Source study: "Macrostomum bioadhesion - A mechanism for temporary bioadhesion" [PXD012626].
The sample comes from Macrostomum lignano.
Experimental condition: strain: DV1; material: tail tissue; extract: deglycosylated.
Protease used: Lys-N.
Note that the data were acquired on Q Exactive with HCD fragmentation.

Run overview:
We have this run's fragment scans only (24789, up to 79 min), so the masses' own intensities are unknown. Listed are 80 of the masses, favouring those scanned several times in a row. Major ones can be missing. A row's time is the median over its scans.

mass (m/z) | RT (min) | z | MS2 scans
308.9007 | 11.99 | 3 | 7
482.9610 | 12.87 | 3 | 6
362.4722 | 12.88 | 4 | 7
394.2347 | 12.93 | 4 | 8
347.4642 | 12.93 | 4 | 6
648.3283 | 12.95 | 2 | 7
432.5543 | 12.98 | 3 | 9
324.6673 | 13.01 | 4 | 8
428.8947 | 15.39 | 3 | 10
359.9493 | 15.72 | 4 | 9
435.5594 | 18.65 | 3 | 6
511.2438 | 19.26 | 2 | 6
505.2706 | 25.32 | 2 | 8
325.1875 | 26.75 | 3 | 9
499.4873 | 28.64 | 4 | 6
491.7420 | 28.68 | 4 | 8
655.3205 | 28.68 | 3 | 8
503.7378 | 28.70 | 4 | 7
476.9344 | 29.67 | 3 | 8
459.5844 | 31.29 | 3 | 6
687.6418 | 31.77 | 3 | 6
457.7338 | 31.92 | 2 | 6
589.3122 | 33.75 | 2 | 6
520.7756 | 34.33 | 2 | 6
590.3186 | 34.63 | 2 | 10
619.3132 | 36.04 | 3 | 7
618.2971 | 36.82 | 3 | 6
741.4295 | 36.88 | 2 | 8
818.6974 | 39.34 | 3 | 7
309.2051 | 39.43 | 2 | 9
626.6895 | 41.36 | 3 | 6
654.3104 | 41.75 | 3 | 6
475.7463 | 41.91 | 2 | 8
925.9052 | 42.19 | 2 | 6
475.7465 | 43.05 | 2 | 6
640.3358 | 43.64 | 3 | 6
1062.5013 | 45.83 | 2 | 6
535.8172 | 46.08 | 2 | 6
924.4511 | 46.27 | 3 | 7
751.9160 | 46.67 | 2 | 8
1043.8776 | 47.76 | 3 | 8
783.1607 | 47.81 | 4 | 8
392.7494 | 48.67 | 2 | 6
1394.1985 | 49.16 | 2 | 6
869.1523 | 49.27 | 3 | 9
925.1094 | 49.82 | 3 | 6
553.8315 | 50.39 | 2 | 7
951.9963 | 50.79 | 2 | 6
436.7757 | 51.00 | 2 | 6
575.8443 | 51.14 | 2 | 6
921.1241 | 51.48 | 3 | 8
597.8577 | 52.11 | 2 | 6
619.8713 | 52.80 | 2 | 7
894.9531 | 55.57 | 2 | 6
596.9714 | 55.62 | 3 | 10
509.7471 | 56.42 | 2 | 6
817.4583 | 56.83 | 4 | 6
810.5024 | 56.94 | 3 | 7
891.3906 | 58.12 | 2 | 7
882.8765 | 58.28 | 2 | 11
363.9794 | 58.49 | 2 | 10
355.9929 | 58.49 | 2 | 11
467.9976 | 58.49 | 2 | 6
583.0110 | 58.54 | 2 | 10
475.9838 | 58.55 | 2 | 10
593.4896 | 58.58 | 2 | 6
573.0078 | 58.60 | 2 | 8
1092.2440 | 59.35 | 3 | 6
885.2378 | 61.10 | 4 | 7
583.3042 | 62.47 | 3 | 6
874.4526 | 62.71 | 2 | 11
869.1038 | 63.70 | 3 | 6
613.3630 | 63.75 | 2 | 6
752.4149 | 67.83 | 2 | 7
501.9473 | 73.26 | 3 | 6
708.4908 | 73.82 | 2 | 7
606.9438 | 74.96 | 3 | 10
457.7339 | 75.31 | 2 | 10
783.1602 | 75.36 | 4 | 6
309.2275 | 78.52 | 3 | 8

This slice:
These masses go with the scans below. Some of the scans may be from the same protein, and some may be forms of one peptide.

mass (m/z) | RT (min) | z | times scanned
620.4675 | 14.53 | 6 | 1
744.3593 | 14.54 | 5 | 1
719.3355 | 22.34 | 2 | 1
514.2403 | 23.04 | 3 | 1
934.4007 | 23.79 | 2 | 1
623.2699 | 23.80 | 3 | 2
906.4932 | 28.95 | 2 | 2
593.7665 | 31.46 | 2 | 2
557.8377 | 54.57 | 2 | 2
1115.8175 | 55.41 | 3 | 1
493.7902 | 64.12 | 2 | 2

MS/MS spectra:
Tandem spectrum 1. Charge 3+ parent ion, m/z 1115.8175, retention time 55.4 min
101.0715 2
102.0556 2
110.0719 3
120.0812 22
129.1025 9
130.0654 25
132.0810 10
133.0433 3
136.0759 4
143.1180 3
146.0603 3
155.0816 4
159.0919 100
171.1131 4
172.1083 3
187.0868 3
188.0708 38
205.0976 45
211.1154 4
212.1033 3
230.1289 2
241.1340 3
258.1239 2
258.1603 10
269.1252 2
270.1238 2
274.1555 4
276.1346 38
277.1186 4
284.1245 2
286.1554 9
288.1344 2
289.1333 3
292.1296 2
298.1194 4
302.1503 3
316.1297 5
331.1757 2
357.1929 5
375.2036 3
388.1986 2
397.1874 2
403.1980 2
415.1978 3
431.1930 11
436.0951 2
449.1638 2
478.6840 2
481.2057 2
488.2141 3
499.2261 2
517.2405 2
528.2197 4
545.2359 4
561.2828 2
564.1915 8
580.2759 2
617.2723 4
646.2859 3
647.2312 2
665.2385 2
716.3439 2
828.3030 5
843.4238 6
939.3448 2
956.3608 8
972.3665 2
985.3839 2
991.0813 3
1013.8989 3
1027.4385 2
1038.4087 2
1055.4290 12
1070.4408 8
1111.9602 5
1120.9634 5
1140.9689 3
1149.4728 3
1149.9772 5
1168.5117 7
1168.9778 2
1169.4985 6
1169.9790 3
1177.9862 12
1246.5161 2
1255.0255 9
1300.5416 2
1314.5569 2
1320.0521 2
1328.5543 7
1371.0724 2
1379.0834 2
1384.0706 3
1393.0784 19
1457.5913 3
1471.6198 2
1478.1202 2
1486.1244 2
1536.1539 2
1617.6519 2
Labelled peaks: y1 +W = 205.0976, y2 +A = 276.1346, y3 +V = 375.2036, y4 +W = 561.2828, b2 +KC[Carbamidomethyl] = 289.1333, b3 +C[Carbamidomethyl] = 449.1638, b4 +D = 564.1915, b5 +T = 665.2385, b6 +Y = 828.3030, b7 +Q = 956.3608, b7++ = 478.6840, b8 +V = 1055.4290, b8++ = 528.2197, b9 +L = 1168.5117, b10 +C[Carbamidomethyl] = 1328.5543, b11 +E = 1457.5913, b15++ = 985.3839, b16++ +G = 1013.8989, b17++ +L = 1070.4408, b18++ +T = 1120.9634, b19++ +G = 1149.4728, b20++ +G = 1177.9862, b22++ +PG = 1255.0255, b24++ +FE = 1393.0784, b25++ +W = 1486.1244, y1-H2O = 187.0868, y2-H2O = 258.1239, y3-H2O = 357.1929, b5-H2O = 647.2312, b8-NH3 = 1038.4087, b18-H2O++ = 1111.9602, b19-NH3++ = 1140.9689, b20-H2O++ = 1168.9778, b22-NH3++ = 1246.5161, b23-NH3++ = 1320.0521, b24-H2O++ = 1384.0706, a8 = 1027.4385, a10 = 1300.5416, internal GL-CO = 143.1180, internal GP = 155.0816, internal GL = 171.1131, internal GGP = 212.1033, internal WV-CO = 258.1603, internal GGPG = 269.1252, internal FE = 277.1186, internal WV = 286.1554, internal EW-CO = 288.1344, internal YQ = 292.1296, internal EW-H2O = 298.1194, internal PGF = 302.1503, internal EW = 316.1297, internal EWV-H2O = 397.1874, internal EWV = 415.1978, internal PGFE = 431.1930, internal C[Carbamidomethyl]C[Carbamidomethyl]D = 436.0951, internal PGFEW = 617.2723, internal PGFEWV = 716.3439, imm. Q = 101.0715, imm. E = 102.0556, imm. H = 110.0719, imm. F = 120.0812, imm. C(cam) = 133.0433, imm. Y = 136.0759, imm. W = 159.0919, b19++ 13C = 1149.9772
Top candidate: KC[Carbamidomethyl]C[Carbamidomethyl]DTYQVLC[Carbamidomethyl]ETC[Carbamidomethyl]NHGLTGGPGFEWVAW 0.99
Protein: Uncharacterized protein (BOX15_Mlig020479g1, A0A267ETW0)

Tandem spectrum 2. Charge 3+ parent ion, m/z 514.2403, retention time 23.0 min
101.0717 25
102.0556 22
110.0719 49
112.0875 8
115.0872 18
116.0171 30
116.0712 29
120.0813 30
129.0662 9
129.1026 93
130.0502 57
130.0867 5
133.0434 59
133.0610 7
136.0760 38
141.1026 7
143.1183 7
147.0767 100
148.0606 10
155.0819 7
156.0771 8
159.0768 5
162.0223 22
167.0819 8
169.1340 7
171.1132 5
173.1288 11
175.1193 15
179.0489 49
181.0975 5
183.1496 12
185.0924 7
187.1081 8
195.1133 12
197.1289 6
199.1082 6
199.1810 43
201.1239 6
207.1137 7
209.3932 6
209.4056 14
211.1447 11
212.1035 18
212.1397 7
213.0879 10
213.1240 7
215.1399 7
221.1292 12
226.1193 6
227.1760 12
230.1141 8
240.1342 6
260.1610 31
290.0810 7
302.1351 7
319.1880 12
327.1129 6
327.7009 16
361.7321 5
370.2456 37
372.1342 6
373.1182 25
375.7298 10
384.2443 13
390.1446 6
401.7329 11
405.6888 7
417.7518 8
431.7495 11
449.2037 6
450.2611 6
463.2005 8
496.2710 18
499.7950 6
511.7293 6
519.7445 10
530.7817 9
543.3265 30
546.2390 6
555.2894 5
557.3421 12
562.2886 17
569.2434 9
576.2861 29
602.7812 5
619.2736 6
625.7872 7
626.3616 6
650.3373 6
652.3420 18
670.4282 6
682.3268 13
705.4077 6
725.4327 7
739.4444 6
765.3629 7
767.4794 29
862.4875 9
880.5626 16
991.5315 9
Labelled peaks: y1 +C[Carbamidomethyl] = 179.0489, y3 +PN = 390.1446, b2 +LL = 227.1760, b5 +DQR = 626.3616, b6 +V = 725.4327, b7 +H = 862.4875, b7++ = 431.7495, b8 +E = 991.5315, b8++ = 496.2710, b9++ +C[Carbamidomethyl] = 576.2861, y3-H2O = 372.1342, y3-NH3 = 373.1182, a2 = 199.1810, imm. Q = 101.0717, imm. E = 102.0556, imm. H = 110.0719, imm. R-NH3 = 112.0875, imm. C(cam) = 133.0434
Top candidate: LLDQRVHEC[Carbamidomethyl]PNC[Carbamidomethyl] 0.95
Protein: RWD domain-containing protein (BOX15_Mlig034055g1, A0A267EQ14)

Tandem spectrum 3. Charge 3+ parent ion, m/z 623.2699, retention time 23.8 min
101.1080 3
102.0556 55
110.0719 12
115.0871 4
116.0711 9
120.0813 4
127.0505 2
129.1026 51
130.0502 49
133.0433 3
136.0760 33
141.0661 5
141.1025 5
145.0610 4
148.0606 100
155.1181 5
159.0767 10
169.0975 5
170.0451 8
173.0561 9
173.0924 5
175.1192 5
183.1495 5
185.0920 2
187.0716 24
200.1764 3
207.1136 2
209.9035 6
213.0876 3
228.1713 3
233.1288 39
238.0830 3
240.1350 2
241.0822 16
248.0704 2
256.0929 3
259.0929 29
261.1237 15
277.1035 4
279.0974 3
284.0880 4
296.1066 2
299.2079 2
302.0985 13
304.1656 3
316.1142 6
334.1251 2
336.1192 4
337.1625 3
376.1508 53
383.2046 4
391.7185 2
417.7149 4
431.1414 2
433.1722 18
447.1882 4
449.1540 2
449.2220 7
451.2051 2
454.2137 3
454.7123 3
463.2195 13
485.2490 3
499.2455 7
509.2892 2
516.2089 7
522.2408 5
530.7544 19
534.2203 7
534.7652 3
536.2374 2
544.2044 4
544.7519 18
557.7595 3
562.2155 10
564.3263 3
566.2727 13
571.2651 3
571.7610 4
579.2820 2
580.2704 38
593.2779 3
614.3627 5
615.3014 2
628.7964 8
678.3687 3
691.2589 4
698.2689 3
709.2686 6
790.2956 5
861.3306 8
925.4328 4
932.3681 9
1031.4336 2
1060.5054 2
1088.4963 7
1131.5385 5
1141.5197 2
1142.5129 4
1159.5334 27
Labelled peaks: y1 +E = 148.0606, y2 +E = 277.1035, y3 +G = 334.1251, y4 +D = 449.1540, y6 +PY = 709.2686, b2 +KV = 228.1713, b3 +A = 299.2079, b6 +AGH = 564.3263, b7 +N = 678.3687, b8++ +S = 383.2046, b9 +C[Carbamidomethyl] = 925.4328, b9++ = 463.2195, b10 +Y = 1088.4963, b10++ = 544.7519, b11 +A = 1159.5334, b11++ = 580.2704, b12++ +P = 628.7964, y1-H2O = 130.0502, y2-H2O = 259.0929, y3-H2O = 316.1142, y4-H2O = 431.1414, y6-H2O = 691.2589, b3-H2O++ = 141.1025, b9-H2O++ = 454.2137, b10-NH3++ = 536.2374, b11-H2O = 1141.5197, b11-NH3 = 1142.5129, b11-H2O++ = 571.2651, b11-NH3++ = 571.7610, a1 = 101.1080, a2 = 200.1764, a10 = 1060.5054, a11 = 1131.5385, internal DG-CO = 145.0610, internal GE-CO = 159.0767, internal AP = 169.0975, internal DG = 173.0561, internal GE = 187.0716, internal PY-CO = 233.1288, internal SC[Carbamidomethyl] = 248.0704, internal PY = 261.1237, internal YD = 279.0974, internal DGE-H2O = 284.0880, internal DGE = 302.0985, internal YDG = 336.1192, internal AAGH = 337.1625, internal PYD = 376.1508, internal PYDG = 433.1722, internal APYD = 447.1882, internal PYDGE = 562.2155, imm. E = 102.0556, imm. H = 110.0719, imm. C(cam) = 133.0433, imm. Y = 136.0760, b9-H2O++ 13C = 454.7123
Top candidate: KVAAGHNSC[Carbamidomethyl]YAPYDGEE 0.99
Protein: Uncharacterized protein (BOX15_Mlig020479g1, A0A267ETW0)

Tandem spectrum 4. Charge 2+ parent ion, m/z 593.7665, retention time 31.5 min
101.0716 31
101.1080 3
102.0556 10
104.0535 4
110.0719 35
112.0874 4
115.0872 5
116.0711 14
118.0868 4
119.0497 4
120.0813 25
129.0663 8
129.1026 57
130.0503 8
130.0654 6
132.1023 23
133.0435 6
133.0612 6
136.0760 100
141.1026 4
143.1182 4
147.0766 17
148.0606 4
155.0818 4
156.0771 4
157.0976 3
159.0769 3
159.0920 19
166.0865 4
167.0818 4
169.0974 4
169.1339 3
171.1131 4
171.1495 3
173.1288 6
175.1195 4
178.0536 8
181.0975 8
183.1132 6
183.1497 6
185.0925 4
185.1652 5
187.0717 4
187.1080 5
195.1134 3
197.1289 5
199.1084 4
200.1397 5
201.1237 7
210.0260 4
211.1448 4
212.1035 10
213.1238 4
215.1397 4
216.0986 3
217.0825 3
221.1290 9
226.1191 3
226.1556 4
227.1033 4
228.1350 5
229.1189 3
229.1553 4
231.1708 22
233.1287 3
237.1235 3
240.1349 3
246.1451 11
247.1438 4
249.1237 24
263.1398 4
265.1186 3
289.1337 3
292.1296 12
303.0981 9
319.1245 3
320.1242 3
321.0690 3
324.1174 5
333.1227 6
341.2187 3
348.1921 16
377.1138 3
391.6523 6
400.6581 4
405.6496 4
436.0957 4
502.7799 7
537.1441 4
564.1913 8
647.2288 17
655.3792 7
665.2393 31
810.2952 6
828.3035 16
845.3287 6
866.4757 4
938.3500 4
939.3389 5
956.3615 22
Compared with scan 1, this peptide measures about 2158.91 Da lighter. The peaks in common include scan 1's b2, b4, b5, b6 and b7.
Labelled peaks: y1 +L = 132.1023, y2 +V = 231.1708, b2 +KC[Carbamidomethyl] = 289.1337, b4 +C[Carbamidomethyl]D = 564.1913, b5 +T = 665.2393, b5++ = 333.1227, b6 +Y = 828.3035, b7 +Q = 956.3615, y3-H2O = 341.2187, b5-H2O = 647.2288, b5-H2O++ = 324.1174, b6-H2O = 810.2952, b6-H2O++ = 405.6496, b7-H2O = 938.3500, b7-NH3 = 939.3389, a1 = 101.1080, internal C[Carbamidomethyl]DT = 377.1138, internal C[Carbamidomethyl]C[Carbamidomethyl]D = 436.0957, internal C[Carbamidomethyl]C[Carbamidomethyl]DT = 537.1441, imm. Q = 101.0716, imm. C(cam) = 133.0435, imm. Y = 136.0760
Top candidate: KC[Carbamidomethyl]C[Carbamidomethyl]DTYQVL 0.99
Protein: Uncharacterized protein (BOX15_Mlig020479g1, A0A267ETW0)

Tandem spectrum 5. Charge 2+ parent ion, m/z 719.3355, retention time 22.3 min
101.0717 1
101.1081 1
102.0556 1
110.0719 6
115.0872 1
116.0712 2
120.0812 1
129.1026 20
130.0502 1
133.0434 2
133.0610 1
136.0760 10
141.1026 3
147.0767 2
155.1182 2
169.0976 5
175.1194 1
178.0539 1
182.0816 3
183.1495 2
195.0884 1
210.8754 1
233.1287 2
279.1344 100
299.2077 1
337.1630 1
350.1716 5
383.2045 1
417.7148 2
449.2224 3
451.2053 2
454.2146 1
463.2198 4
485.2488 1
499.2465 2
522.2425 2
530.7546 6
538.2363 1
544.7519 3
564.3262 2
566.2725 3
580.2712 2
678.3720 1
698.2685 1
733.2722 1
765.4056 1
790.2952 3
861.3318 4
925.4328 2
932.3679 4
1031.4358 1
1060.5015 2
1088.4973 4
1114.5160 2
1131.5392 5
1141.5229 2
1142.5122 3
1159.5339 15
Compared with scan 3, this peptide measures about 430.13 Da lighter. The peaks in common include that scan's b7, b8++, b9, b9++, b10, b10++, b11 and b11++. Moved by the same mass: that scan's y6 to 279.1344 (y2 here).
Labelled peaks: y1 +Y = 182.0816, y2 +P = 279.1344, y3 +A = 350.1716, b3 +KVA = 299.2077, b6 +AGH = 564.3262, b7 +N = 678.3720, b8 +S = 765.4056, b8++ = 383.2045, b9 +C[Carbamidomethyl] = 925.4328, b9++ = 463.2198, b10 +Y = 1088.4973, b10++ = 544.7519, b11 +A = 1159.5339, b11++ = 580.2712, b9-H2O++ = 454.2146, b11-H2O = 1141.5229, b11-NH3 = 1142.5122, a1 = 101.1081, a10 = 1060.5015, a11 = 1131.5392, internal AP-CO = 141.1026, internal AP = 169.0976, internal GH = 195.0884, internal AAGH = 337.1630, imm. H = 110.0719, imm. C(cam) = 133.0434, imm. Y = 136.0760
Top candidate: KVAAGHNSC[Carbamidomethyl]YAPY 0.99
Protein: Uncharacterized protein (BOX15_Mlig020479g1, A0A267ETW0)

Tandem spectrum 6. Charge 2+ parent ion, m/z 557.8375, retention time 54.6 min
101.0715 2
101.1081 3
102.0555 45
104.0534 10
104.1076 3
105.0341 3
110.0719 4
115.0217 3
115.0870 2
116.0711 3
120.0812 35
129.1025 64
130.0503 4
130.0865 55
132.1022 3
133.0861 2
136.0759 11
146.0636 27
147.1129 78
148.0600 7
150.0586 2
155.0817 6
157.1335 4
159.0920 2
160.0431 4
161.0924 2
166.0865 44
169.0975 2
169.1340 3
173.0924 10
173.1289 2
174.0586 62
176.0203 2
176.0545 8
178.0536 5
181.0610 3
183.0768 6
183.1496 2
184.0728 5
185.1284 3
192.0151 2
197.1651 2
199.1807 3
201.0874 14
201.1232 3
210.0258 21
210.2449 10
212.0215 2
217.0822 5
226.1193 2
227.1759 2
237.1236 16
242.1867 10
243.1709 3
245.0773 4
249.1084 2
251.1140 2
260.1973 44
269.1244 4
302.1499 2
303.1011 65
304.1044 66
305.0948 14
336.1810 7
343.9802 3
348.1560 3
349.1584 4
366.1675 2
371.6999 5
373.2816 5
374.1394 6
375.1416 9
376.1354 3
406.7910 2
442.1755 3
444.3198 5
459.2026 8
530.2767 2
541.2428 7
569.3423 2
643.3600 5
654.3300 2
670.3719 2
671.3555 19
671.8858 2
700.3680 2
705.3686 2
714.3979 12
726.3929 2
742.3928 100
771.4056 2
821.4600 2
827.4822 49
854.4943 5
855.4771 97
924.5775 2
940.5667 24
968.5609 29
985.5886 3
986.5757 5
Labelled peaks: y1 +K = 147.1129, y2 +L = 260.1973, y3 +I = 373.2816, y4 +A = 444.3198, y7++ +RVI = 406.7910, b1 +[Acetyl]-M = 174.0586, b2 +E = 303.1011, b3 +R = 459.2026, b5 +VI = 671.3555, b5++ = 336.1810, b6 +A = 742.3928, b6++ = 371.6999, b7 +I = 855.4771, b8 +L = 968.5609, y1-H2O = 129.1025, y1-NH3 = 130.0865, y2-H2O = 242.1867, y2-NH3 = 243.1709, b3-NH3 = 442.1755, b4-NH3 = 541.2428, b5-NH3 = 654.3300, a1 = 146.0636, a5 = 643.3600, a6 = 714.3979, a7 = 827.4822, a8 = 940.5667, internal IA-CO = 157.1335, internal IA = 185.1284, internal IL-CO = 199.1807, internal IL = 227.1759, imm. K = 101.1081, imm. E = 102.0555, imm. M = 104.0534
Top candidate: [Acetyl]-MERVIAILK 0.99
Protein: RWD domain-containing protein (BOX15_Mlig034055g1, A0A267EQ14)

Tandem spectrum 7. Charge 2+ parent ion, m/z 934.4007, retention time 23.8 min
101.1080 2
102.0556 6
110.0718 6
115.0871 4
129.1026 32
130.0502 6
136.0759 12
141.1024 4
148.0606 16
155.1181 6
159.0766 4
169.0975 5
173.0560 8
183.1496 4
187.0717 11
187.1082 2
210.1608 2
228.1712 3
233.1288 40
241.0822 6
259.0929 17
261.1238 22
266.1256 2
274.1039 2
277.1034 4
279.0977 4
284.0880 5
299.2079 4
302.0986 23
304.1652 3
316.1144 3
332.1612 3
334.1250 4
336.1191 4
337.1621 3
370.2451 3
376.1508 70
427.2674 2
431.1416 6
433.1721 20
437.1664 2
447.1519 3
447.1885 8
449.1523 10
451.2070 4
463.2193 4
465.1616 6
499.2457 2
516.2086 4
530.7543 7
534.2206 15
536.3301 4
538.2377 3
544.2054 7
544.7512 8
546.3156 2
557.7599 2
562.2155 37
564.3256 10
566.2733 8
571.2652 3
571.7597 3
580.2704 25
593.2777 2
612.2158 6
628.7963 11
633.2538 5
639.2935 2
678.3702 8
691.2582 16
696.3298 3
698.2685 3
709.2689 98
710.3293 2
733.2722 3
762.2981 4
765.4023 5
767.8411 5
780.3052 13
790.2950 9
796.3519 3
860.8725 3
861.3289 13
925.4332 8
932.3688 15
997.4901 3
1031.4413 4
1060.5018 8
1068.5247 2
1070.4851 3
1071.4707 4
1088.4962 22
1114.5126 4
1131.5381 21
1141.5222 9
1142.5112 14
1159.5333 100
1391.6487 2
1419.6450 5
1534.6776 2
The same neutral mass as scan 3, at another charge and at about the same time. Recurring here: that scan's b11, b11++, b12++, y1, y2, y3, y4 and y6.
Labelled peaks: y1 +E = 148.0606, y2 +E = 277.1034, y3 +G = 334.1250, y4 +D = 449.1523, y5 +Y = 612.2158, y6 +P = 709.2689, y7 +A = 780.3052, b2 +KV = 228.1712, b3 +A = 299.2079, b4 +A = 370.2451, b5 +G = 427.2674, b6 +H = 564.3256, b7 +N = 678.3702, b8 +S = 765.4023, b9 +C[Carbamidomethyl] = 925.4332, b9++ = 463.2193, b10 +Y = 1088.4962, b10++ = 544.7512, b11 +A = 1159.5333, b11++ = 580.2704, b12++ +P = 628.7963, b13 +Y = 1419.6450, b13++ = 710.3293, b14 +D = 1534.6776, b14++ = 767.8411, b15++ +G = 796.3519, b16++ +E = 860.8725, y1-H2O = 130.0502, y2-H2O = 259.0929, y3-H2O = 316.1144, y4-H2O = 431.1416, y6-H2O = 691.2582, y7-H2O = 762.2981, b2-H2O = 210.1608, b6-H2O = 546.3156, b10-H2O = 1070.4851, b10-NH3 = 1071.4707, b11-H2O = 1141.5222, b11-NH3 = 1142.5112, b11-H2O++ = 571.2652, b11-NH3++ = 571.7597, a1 = 101.1080, a6 = 536.3301, a10 = 1060.5018, a11 = 1131.5381, a13 = 1391.6487, internal AP-CO = 141.1024, internal GE-CO = 159.0766, internal AP = 169.0975, internal DG = 173.0560, internal GE = 187.0717, internal PY-CO = 233.1288, internal PY = 261.1238, internal AGH = 266.1256, internal YD = 279.0977, internal DGE-H2O = 284.0880, internal DGE = 302.0986, internal YAP = 332.1612, internal YDG = 336.1191, internal AAGH = 337.1621, internal PYD = 376.1508, internal PYDG = 433.1721, internal APYD = 447.1885, internal YDGE = 465.1616, internal PYDGE = 562.2155, imm. E = 102.0556, imm. H = 110.0718, imm. Y = 136.0759
Top candidate: KVAAGHNSC[Carbamidomethyl]YAPYDGEE 0.99
Protein: Uncharacterized protein (BOX15_Mlig020479g1, A0A267ETW0)

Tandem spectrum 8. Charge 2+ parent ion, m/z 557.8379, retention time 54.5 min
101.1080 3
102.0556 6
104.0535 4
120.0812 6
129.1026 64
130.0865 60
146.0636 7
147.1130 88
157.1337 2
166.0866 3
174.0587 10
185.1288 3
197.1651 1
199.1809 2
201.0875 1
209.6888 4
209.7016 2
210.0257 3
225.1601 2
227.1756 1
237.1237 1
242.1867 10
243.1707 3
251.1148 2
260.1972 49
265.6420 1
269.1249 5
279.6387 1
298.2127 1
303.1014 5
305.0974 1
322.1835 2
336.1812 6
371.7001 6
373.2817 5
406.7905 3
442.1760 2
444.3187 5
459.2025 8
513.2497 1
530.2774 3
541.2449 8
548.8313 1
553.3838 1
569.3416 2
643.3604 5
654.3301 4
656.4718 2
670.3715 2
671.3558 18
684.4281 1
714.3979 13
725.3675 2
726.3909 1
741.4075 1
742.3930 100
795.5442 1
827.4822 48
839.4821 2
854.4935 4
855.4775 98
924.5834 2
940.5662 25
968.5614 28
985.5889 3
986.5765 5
The same precursor as scan 6 and at about the same time. Recurring here: scan 6's b6++, b7, b8, y1, y2, y3, y4 and y7++.
Labelled peaks: y1 +K = 147.1130, y2 +L = 260.1972, y3 +I = 373.2817, y4 +A = 444.3187, y6 +VI = 656.4718, y7++ +R = 406.7905, b1 +[Acetyl]-M = 174.0587, b2 +E = 303.1014, b3 +R = 459.2025, b4++ +V = 279.6387, b5 +I = 671.3558, b5++ = 336.1812, b6 +A = 742.3930, b6++ = 371.7001, b7 +I = 855.4775, b8 +L = 968.5614, y1-H2O = 129.1026, y1-NH3 = 130.0865, y2-H2O = 242.1867, y2-NH3 = 243.1707, y7-NH3 = 795.5442, y8-NH3 = 924.5834, b3-NH3 = 442.1760, b4-NH3 = 541.2449, b5-NH3 = 654.3301, b6-NH3 = 725.3675, a1 = 146.0636, a5 = 643.3604, a6 = 714.3979, a7 = 827.4822, a8 = 940.5662, parent-H2O++ = 548.8313, internal IA-CO = 157.1337, internal IA = 185.1288, internal IL-CO = 199.1809, internal IL = 227.1756, internal IAI = 298.2127, imm. K = 101.1080, imm. E = 102.0556, imm. M = 104.0535
Top candidate: [Acetyl]-MERVIAILK 0.99
Protein: RWD domain-containing protein (BOX15_Mlig034055g1, A0A267EQ14)

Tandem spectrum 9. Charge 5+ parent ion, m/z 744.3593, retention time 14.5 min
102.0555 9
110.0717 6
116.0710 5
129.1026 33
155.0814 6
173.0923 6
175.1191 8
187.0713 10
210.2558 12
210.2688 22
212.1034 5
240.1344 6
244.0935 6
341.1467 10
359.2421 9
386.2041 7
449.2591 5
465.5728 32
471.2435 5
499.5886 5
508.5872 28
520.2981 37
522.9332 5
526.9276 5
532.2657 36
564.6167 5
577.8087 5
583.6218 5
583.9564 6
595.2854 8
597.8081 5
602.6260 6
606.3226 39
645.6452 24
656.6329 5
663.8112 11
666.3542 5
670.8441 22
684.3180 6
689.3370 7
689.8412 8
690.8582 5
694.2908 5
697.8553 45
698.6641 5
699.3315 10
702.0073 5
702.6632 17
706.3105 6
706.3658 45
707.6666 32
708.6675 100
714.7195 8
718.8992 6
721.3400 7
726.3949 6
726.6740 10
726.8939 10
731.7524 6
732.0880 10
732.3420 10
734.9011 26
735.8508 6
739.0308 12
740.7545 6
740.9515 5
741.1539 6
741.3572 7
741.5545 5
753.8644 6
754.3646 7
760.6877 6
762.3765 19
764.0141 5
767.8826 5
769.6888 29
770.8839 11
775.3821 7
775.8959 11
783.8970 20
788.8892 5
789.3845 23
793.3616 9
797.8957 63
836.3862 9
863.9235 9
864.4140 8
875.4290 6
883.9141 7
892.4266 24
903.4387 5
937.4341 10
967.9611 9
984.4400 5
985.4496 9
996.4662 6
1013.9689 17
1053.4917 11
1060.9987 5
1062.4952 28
Labelled peaks: y1 +R = 175.1191, y7++ = 449.2591, y9++ +AA = 520.2981, y10++ +D = 577.8087, y11++ +G = 606.3226, y12++ +E = 670.8441, y13++ +A = 706.3658, y13+++ = 471.2435, y14++ +E = 770.8839, y16++ +EG = 863.9235, y17++ +G = 892.4266, y17+++ = 595.2854, y19++ +GE = 985.4496, y20++ +G = 1013.9689, y21++ +P = 1062.4952, y21+++ = 708.6675, y22+++ +A = 732.3420, y34^5 = 699.3315, b13++ = 697.8553, b13+++ = 465.5728, b14++ +E = 762.3765, b14+++ = 508.5872, b15++ +A = 797.8957, b15+++ = 532.2657, b16+++ +P = 564.6167, b17+++ +G = 583.6218, b18++ +G = 903.4387, b18+++ = 602.6260, b19++ +E = 967.9611, b19+++ = 645.6452, b20++ +G = 996.4662, b21++ +E = 1060.9987, b21+++ = 707.6666, b22+++ +G = 726.6740, b23+++ +E = 769.6888, b24+++ +A = 793.3616, b25+++ +E = 836.3862, y11-NH3++ = 597.8081, y17-NH3++ = 883.9141, y21-H2O++ = 1053.4917, b13-NH3++ = 689.3370, b14-NH3++ = 753.8644, b15-H2O++ = 788.8892, b15-NH3++ = 789.3845, parent-H2O^5 = 740.7545, parent-NH3^5 = 740.9515, internal PG = 155.0814, internal GE = 187.0713, internal PGG = 212.1034, internal AAP = 240.1344, internal EN = 244.0935, internal PGGE = 341.1467, imm. E = 102.0555, b17+++ 13C = 583.9564, b13-NH3++ 13C = 689.8412, parent-NH3^5 13C = 741.1539, parent-NH3^5 13C2 = 741.3572, parent-NH3^5 13C3 = 741.5545, b14-NH3++ 13C = 754.3646
Top candidate: KPRNRRGGGGENDEAPGGEGEGEAEGDAAPGQRRQR 0.90
Protein: RWD domain-containing protein (BOX15_Mlig034055g1, A0A267EQ14)

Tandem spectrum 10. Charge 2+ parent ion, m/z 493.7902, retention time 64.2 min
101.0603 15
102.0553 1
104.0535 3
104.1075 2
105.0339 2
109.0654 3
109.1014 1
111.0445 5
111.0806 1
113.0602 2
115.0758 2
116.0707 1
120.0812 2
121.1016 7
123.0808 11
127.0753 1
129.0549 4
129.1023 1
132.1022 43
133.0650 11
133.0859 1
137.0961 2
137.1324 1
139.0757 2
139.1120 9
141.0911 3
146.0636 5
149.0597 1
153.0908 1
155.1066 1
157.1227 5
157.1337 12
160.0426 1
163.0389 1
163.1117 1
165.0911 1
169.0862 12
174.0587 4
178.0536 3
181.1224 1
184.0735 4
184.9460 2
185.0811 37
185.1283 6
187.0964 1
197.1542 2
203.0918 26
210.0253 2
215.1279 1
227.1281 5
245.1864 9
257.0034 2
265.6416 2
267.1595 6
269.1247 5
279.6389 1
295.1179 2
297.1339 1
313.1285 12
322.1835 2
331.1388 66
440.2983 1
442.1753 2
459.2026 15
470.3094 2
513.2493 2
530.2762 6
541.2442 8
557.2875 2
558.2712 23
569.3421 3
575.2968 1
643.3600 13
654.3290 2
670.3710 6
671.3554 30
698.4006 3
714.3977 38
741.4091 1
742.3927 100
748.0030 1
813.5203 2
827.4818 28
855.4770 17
Against scan 6, the neutral mass is about 128.09 Da lighter. The peaks in common include that scan's b1, b3, b5, b6 and b7. Moved by the same mass: that scan's y2 to 132.1022 (y1 here), y3 to 245.1864 (y2 here).
Labelled peaks: y1 +L = 132.1022, y2 +I = 245.1864, y7 = 813.5203, b1 +[Acetyl]-M = 174.0587, b3 +ER = 459.2026, b4 +V = 558.2712, b4++ = 279.6389, b5 +I = 671.3554, b6 +A = 742.3927, b7 +I = 855.4770, b3-NH3 = 442.1753, b4-NH3 = 541.2442, b5-NH3 = 654.3290, a1 = 146.0636, a4 = 530.2762, a5 = 643.3600, a6 = 714.3977, a7 = 827.4818, internal RVIA = 440.2983, imm. E = 102.0553, imm. M = 104.0535
Top candidate: [Acetyl]-MERVIAIL 0.99
Protein: RWD domain-containing protein (BOX15_Mlig034055g1, A0A267EQ14)

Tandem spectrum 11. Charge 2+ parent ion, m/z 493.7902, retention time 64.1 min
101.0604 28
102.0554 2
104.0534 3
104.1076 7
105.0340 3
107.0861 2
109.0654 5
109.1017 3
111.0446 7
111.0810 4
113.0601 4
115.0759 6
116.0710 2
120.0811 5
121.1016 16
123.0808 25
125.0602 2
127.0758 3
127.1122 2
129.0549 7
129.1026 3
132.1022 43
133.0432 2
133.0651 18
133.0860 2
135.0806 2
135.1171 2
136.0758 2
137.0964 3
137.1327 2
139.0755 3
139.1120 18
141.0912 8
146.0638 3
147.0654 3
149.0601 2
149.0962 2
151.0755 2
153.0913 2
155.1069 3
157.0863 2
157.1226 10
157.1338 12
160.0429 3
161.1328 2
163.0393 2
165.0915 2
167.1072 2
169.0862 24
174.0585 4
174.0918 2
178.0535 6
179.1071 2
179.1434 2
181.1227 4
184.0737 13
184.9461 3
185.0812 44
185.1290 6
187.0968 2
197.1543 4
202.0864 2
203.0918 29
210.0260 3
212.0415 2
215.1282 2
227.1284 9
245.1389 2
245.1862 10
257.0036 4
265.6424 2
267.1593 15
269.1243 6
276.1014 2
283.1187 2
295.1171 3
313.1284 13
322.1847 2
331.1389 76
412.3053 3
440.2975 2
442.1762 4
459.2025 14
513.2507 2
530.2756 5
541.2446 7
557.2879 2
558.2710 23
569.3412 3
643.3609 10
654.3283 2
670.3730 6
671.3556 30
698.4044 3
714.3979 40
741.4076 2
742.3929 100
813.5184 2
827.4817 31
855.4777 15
Same precursor as scan 10 and at about the same time. The peaks in common include that scan's b3, b4, b5, b6, b7, y1, y2 and y7.
Labelled peaks: y1 +L = 132.1022, y2 +I = 245.1862, y7 = 813.5184, b1 +[Acetyl]-M = 174.0585, b3 +ER = 459.2025, b4 +V = 558.2710, b5 +I = 671.3556, b6 +A = 742.3929, b7 +I = 855.4777, b3-NH3 = 442.1762, b4-NH3 = 541.2446, b5-NH3 = 654.3283, a1 = 146.0638, a4 = 530.2756, a5 = 643.3609, a6 = 714.3979, a7 = 827.4817, internal RVIA = 440.2975, imm. E = 102.0554, imm. M = 104.0534
Top candidate: [Acetyl]-MERVIAIL 0.99
Protein: RWD domain-containing protein (BOX15_Mlig034055g1, A0A267EQ14)

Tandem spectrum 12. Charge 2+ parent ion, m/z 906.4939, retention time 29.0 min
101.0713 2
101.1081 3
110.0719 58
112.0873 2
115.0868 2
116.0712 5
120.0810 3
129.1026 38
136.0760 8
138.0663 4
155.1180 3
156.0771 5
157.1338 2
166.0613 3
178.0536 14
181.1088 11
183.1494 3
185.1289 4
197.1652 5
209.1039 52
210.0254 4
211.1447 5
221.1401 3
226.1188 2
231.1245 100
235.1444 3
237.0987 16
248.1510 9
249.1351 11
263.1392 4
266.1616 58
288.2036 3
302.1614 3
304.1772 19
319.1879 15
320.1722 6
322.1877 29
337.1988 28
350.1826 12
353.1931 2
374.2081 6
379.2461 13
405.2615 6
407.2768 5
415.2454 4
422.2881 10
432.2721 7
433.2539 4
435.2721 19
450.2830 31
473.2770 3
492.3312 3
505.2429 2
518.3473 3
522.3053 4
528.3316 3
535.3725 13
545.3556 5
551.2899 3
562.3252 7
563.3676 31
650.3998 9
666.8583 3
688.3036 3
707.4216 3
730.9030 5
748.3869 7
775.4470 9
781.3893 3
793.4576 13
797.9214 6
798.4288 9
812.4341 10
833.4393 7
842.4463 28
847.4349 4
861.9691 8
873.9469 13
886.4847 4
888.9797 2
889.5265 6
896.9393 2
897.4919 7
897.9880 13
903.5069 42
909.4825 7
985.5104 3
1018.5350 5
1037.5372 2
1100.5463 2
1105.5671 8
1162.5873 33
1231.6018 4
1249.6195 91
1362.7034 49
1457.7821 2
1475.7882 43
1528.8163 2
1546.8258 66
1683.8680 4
Labelled peaks: y5 = 562.3252, y7 +GR = 775.4470, y8 +Q = 903.5069, y9 +D = 1018.5350, y10 +S = 1105.5671, y11 +G = 1162.5873, y12 +S = 1249.6195, y13 +I = 1362.7034, y14 +L = 1475.7882, y15 +A = 1546.8258, y16++ +H = 842.4463, b2 +KH = 266.1616, b3 +A = 337.1988, b4 +L = 450.2830, b5 +I = 563.3676, b6 +S = 650.3998, b7 +G = 707.4216, b9 +SD = 909.4825, b10 +Q = 1037.5372, b14++ = 730.9030, b15++ +Y = 812.4341, b16++ +V = 861.9691, y8-NH3 = 886.4847, y12-H2O = 1231.6018, y14-H2O = 1457.7821, y15-H2O = 1528.8163, y16-H2O++ = 833.4393, b2-H2O = 248.1510, b2-NH3 = 249.1351, b3-H2O = 319.1879, b3-NH3 = 320.1722, b4-H2O = 432.2721, b4-NH3 = 433.2539, b5-H2O = 545.3556, a1 = 101.1081, a4 = 422.2881, a5 = 535.3725, parent-H2O++ = 897.4919, parent-NH3++ = 897.9880, internal AL-CO = 157.1338, internal HA-CO = 181.1088, internal PL-CO = 183.1494, internal AL = 185.1289, internal HA = 209.1039, internal PL = 211.1447, internal YV-CO = 235.1444, internal YV = 263.1392, internal HAL = 322.1877, internal PLY = 374.2081, internal HALI = 435.2721, internal PLYV = 473.2770, imm. Q = 101.0713, imm. H = 110.0719, imm. R-NH3 = 112.0873, imm. Y = 136.0760
Top candidate: KHALISGSDQGRPLYVA 0.99
Protein: Uncharacterized protein (BOX15_Mlig020479g1, A0A267ETW0)

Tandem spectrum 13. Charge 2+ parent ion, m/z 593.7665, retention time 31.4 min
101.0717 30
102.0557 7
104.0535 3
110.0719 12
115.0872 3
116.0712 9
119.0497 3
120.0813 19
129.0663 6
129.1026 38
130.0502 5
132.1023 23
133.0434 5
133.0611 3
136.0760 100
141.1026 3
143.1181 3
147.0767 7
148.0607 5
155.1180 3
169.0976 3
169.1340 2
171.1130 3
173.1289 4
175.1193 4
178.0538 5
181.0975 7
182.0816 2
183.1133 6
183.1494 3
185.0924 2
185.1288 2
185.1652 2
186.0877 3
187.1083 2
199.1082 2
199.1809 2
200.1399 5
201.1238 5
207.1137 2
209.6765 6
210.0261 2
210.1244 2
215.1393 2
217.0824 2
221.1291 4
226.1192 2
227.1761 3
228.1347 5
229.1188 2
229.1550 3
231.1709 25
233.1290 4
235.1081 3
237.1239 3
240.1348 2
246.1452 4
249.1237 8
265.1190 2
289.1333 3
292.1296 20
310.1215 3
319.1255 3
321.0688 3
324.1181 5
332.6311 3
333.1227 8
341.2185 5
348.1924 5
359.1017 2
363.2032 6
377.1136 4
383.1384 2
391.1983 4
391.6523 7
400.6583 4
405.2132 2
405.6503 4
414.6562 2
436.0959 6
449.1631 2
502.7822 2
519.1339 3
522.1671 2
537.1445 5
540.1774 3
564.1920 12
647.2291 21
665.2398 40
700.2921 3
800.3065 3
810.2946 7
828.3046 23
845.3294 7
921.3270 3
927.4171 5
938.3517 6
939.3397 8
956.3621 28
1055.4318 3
The same precursor as scan 4 and at about the same time. Shared peaks include scan 4's b2, b4, b5, b5++, b6, b7, y1 and y2.
Labelled peaks: y1 +L = 132.1023, y2 +V = 231.1709, b2 +KC[Carbamidomethyl] = 289.1333, b3 +C[Carbamidomethyl] = 449.1631, b4 +D = 564.1920, b5 +T = 665.2398, b5++ = 333.1227, b6 +Y = 828.3046, b6++ = 414.6562, b7 +Q = 956.3621, b8 +V = 1055.4318, y3-H2O = 341.2185, b5-H2O = 647.2291, b5-H2O++ = 324.1181, b6-H2O = 810.2946, b6-H2O++ = 405.6503, b7-H2O = 938.3517, b7-NH3 = 939.3397, a6 = 800.3065, internal QV-CO = 200.1399, internal DT = 217.0824, internal QV = 228.1347, internal TY-CO = 237.1239, internal TY = 265.1190, internal YQ = 292.1296, internal C[Carbamidomethyl]C[Carbamidomethyl] = 321.0688, internal C[Carbamidomethyl]DT-H2O = 359.1017, internal C[Carbamidomethyl]DT = 377.1136, internal YQV = 391.1983, internal C[Carbamidomethyl]C[Carbamidomethyl]D = 436.0959, internal C[Carbamidomethyl]C[Carbamidomethyl]DT = 537.1445, internal C[Carbamidomethyl]DTY = 540.1774, imm. Q = 101.0717, imm. C(cam) = 133.0434, imm. Y = 136.0760
Top candidate: KC[Carbamidomethyl]C[Carbamidomethyl]DTYQVL 0.99
Protein: Uncharacterized protein (BOX15_Mlig020479g1, A0A267ETW0)

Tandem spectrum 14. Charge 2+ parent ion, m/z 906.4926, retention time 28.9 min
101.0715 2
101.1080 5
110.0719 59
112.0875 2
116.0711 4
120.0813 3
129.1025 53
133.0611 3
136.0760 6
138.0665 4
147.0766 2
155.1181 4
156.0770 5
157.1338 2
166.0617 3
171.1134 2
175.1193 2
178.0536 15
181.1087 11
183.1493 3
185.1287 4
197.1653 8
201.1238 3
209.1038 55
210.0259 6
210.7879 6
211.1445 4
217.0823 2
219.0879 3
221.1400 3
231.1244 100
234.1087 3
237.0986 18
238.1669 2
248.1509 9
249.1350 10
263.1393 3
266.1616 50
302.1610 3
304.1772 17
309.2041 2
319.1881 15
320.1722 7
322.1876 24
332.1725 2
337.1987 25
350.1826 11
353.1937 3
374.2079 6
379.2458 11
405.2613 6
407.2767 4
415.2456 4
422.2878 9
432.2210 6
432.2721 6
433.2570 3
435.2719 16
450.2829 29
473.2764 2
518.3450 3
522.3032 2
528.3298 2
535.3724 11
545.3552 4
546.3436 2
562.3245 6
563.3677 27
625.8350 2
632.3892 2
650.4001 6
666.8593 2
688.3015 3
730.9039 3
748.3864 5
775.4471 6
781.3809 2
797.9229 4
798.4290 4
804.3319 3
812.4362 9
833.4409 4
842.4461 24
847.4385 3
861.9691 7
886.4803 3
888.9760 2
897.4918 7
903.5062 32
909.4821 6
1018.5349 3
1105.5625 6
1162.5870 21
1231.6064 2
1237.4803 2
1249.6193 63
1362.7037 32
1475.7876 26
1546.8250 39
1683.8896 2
Same precursor as scan 12 and at about the same time. Shared peaks include scan 12's y9, y10, y11, y12, y13, y14, y15 and y16++.
Labelled peaks: y5 = 562.3245, y7 +GR = 775.4471, y8 +Q = 903.5062, y9 +D = 1018.5349, y10 +S = 1105.5625, y11 +G = 1162.5870, y12 +S = 1249.6193, y13 +I = 1362.7037, y14 +L = 1475.7876, y15 +A = 1546.8250, y16 +H = 1683.8896, y16++ = 842.4461, b2 +KH = 266.1616, b3 +A = 337.1987, b4 +L = 450.2829, b5 +I = 563.3677, b6 +S = 650.4001, b9 +GSD = 909.4821, b12++ +QGR = 625.8350, b14++ +PL = 730.9039, b15++ +Y = 812.4362, b16++ +V = 861.9691, y2-H2O = 171.1134, y8-NH3 = 886.4803, y12-H2O = 1231.6064, y16-H2O++ = 833.4409, b2-H2O = 248.1509, b2-NH3 = 249.1350, b3-H2O = 319.1881, b3-NH3 = 320.1722, b4-H2O = 432.2721, b4-NH3 = 433.2570, b5-H2O = 545.3552, b5-NH3 = 546.3436, b6-H2O = 632.3892, a1 = 101.1080, a2 = 238.1669, a3 = 309.2041, a4 = 422.2878, a5 = 535.3724, parent-H2O++ = 897.4918, internal AL-CO = 157.1338, internal HA-CO = 181.1087, internal PL-CO = 183.1493, internal AL = 185.1287, internal IS = 201.1238, internal HA = 209.1038, internal PL = 211.1445, internal YV = 263.1393, internal HAL = 322.1876, internal PLY = 374.2079, internal HALI = 435.2719, internal PLYV = 473.2764, imm. Q = 101.0715, imm. H = 110.0719, imm. R-NH3 = 112.0875, imm. Y = 136.0760
Top candidate: KHALISGSDQGRPLYVA 0.99
Protein: Uncharacterized protein (BOX15_Mlig020479g1, A0A267ETW0)

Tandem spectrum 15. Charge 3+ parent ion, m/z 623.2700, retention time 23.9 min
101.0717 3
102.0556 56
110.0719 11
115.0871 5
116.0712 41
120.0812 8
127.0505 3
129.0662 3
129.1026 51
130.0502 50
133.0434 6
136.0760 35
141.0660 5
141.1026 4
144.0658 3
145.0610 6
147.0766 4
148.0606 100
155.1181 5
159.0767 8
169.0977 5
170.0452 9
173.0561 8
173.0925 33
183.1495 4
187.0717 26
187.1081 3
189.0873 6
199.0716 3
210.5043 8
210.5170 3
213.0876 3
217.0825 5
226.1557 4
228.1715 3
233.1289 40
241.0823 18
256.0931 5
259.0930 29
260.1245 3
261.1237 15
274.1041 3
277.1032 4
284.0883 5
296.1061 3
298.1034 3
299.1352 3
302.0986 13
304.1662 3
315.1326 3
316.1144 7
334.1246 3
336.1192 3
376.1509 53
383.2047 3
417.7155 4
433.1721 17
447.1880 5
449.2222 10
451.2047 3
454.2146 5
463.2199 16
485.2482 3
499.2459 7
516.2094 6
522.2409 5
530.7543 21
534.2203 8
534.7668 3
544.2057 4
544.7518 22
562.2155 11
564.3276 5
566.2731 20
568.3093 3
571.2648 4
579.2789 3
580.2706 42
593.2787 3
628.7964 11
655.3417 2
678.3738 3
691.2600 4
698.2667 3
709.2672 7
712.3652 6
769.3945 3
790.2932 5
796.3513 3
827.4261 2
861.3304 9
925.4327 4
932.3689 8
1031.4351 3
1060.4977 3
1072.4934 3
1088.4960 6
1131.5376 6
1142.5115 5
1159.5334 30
Same precursor as scan 3 and at about the same time. Recurring here: scan 3's b10++, b11, b11++, b12++, y1, y2, y3 and y6.
Labelled peaks: y1 +E = 148.0606, y2 +E = 277.1032, y3 +G = 334.1246, y6 +PYD = 709.2672, b2 +KV = 228.1715, b6 = 564.3276, b7 +N = 678.3738, b8++ +S = 383.2047, b9 +C[Carbamidomethyl] = 925.4327, b9++ = 463.2199, b10 +Y = 1088.4960, b10++ = 544.7518, b11 +A = 1159.5334, b11++ = 580.2706, b12++ +P = 628.7964, b15++ +YDG = 796.3513, y1-H2O = 130.0502, y2-H2O = 259.0930, y3-H2O = 316.1144, y6-H2O = 691.2600, b3-H2O++ = 141.1026, b9-H2O++ = 454.2146, b11-NH3 = 1142.5115, b11-H2O++ = 571.2648, a10 = 1060.4977, a11 = 1131.5376, internal DGE-H2O = 284.0883, internal DGE = 302.0986, internal YDG = 336.1192, internal PYD = 376.1509, internal PYDG = 433.1721, internal APYD = 447.1880, internal PYDGE = 562.2155, imm. E = 102.0556, imm. H = 110.0719, imm. C(cam) = 133.0434, imm. Y = 136.0760
Top candidate: KVAAGHNSC[Carbamidomethyl]YAPYDGEE 0.99
Protein: Uncharacterized protein (BOX15_Mlig020479g1, A0A267ETW0)

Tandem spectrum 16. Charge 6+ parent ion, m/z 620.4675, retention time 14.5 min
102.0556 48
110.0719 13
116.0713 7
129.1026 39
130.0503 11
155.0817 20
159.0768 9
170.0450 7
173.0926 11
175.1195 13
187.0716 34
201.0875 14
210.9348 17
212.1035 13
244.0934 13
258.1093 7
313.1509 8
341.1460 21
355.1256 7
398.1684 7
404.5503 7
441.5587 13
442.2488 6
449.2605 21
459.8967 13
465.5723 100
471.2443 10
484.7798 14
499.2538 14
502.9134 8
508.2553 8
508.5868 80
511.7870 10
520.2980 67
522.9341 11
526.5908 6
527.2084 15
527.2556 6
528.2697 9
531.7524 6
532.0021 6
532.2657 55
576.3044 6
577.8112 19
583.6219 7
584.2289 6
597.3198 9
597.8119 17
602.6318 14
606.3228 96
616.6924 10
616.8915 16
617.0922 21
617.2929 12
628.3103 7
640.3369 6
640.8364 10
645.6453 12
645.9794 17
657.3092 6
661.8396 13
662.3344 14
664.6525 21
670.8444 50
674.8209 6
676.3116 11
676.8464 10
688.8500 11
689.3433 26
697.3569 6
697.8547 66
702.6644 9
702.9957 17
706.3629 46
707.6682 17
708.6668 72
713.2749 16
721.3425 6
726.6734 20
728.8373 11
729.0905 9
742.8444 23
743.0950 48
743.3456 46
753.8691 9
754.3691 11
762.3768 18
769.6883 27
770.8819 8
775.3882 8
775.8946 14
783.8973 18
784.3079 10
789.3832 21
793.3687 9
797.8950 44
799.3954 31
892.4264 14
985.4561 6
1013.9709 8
The same neutral mass as scan 9, at another charge and at about the same time. Recurring here: scan 9's y12++, y13++, y13+++, y14++, y17++, y19++, y20++ and y21+++.
Labelled peaks: y1 +R = 175.1195, y7++ = 449.2605, y8++ +A = 484.7798, y9++ +A = 520.2980, y10++ +D = 577.8112, y11++ +G = 606.3228, y11+++ = 404.5503, y12++ +E = 670.8444, y13++ +A = 706.3629, y13+++ = 471.2443, y14++ +E = 770.8819, y15++ +G = 799.3954, y17++ +GE = 892.4264, y19++ +GE = 985.4561, y19+++ = 657.3092, y20++ +G = 1013.9709, y20+++ = 676.3116, y21+++ +P = 708.6668, b12++ = 640.3369, b13++ +D = 697.8547, b13+++ = 465.5723, b14++ +E = 762.3768, b14+++ = 508.5868, b15++ +A = 797.8950, b15+++ = 532.2657, b17+++ +PG = 583.6219, b18+++ +G = 602.6318, b19+++ +E = 645.6453, b20+++ +G = 664.6525, b21+++ +E = 707.6682, b22+++ +G = 726.6734, b23+++ +E = 769.6883, b24+++ +A = 793.3687, y3-NH3 = 442.2488, y9-NH3++ = 511.7870, y11-H2O++ = 597.3198, y11-NH3++ = 597.8119, y12-H2O++ = 661.8396, y12-NH3++ = 662.3344, y13-H2O++ = 697.3569, b13-H2O++ = 688.8500, b13-NH3++ = 689.3433, b14-NH3++ = 753.8691, b15-NH3++ = 789.3832, internal PG = 155.0817, internal GE-CO = 159.0768, internal EA-CO = 173.0926, internal GE = 187.0716, internal EA = 201.0875, internal PGG = 212.1035, internal EN = 244.0934, internal GEA = 258.1093, internal PGGE = 341.1460, internal PGGEG = 398.1684, internal PGGEGE = 527.2084, imm. E = 102.0556, b19+++ 13C = 645.9794, b14-NH3++ 13C = 754.3691
Top candidate: KPRNRRGGGGENDEAPGGEGEGEAEGDAAPGQRRQR 0.99
Protein: RWD domain-containing protein (BOX15_Mlig034055g1, A0A267EQ14)

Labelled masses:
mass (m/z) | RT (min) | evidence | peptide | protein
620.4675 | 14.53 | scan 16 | KPRNRRGGGGENDEAPGGEGEGEAEGDAAPGQRRQR | RWD domain-containing protein (A0A267EQ14)
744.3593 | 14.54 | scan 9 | KPRNRRGGGGENDEAPGGEGEGEAEGDAAPGQRRQR | RWD domain-containing protein (A0A267EQ14)
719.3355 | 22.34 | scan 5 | KVAAGHNSC[Carbamidomethyl]YAPY | Uncharacterized protein (A0A267ETW0)
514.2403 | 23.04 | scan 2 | LLDQRVHEC[Carbamidomethyl]PNC[Carbamidomethyl] | RWD domain-containing protein (A0A267EQ14)
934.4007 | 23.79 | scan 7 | KVAAGHNSC[Carbamidomethyl]YAPYDGEE | Uncharacterized protein (A0A267ETW0)
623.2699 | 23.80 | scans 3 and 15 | KVAAGHNSC[Carbamidomethyl]YAPYDGEE | Uncharacterized protein (A0A267ETW0)
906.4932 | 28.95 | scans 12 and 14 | KHALISGSDQGRPLYVA | Uncharacterized protein (A0A267ETW0)
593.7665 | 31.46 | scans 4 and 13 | KC[Carbamidomethyl]C[Carbamidomethyl]DTYQVL | Uncharacterized protein (A0A267ETW0)
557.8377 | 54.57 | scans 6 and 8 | [Acetyl]-MERVIAILK | RWD domain-containing protein (A0A267EQ14)
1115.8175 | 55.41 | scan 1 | KC[Carbamidomethyl]C[Carbamidomethyl]DTYQVLC[Carbamidomethyl]ETC[Carbamidomethyl]NHGLTGGPGFEWVAW | Uncharacterized protein (A0A267ETW0)
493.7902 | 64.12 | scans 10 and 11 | [Acetyl]-MERVIAIL | RWD domain-containing protein (A0A267EQ14)

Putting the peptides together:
- Scans 1, 3, 4, 5, 7, 12, 13, 14 and 15: 5 peptides of Uncharacterized protein (BOX15_Mlig020479g1, A0A267ETW0). These scans cover residues 52-96 and 103-119 of its 164 residues.
- Scans 2, 6, 8, 9, 10, 11 and 16: 4 peptides of RWD domain-containing protein (BOX15_Mlig034055g1, A0A267EQ14). These scans cover residues 3-11, 113-124 and 248-283 of its 439 residues.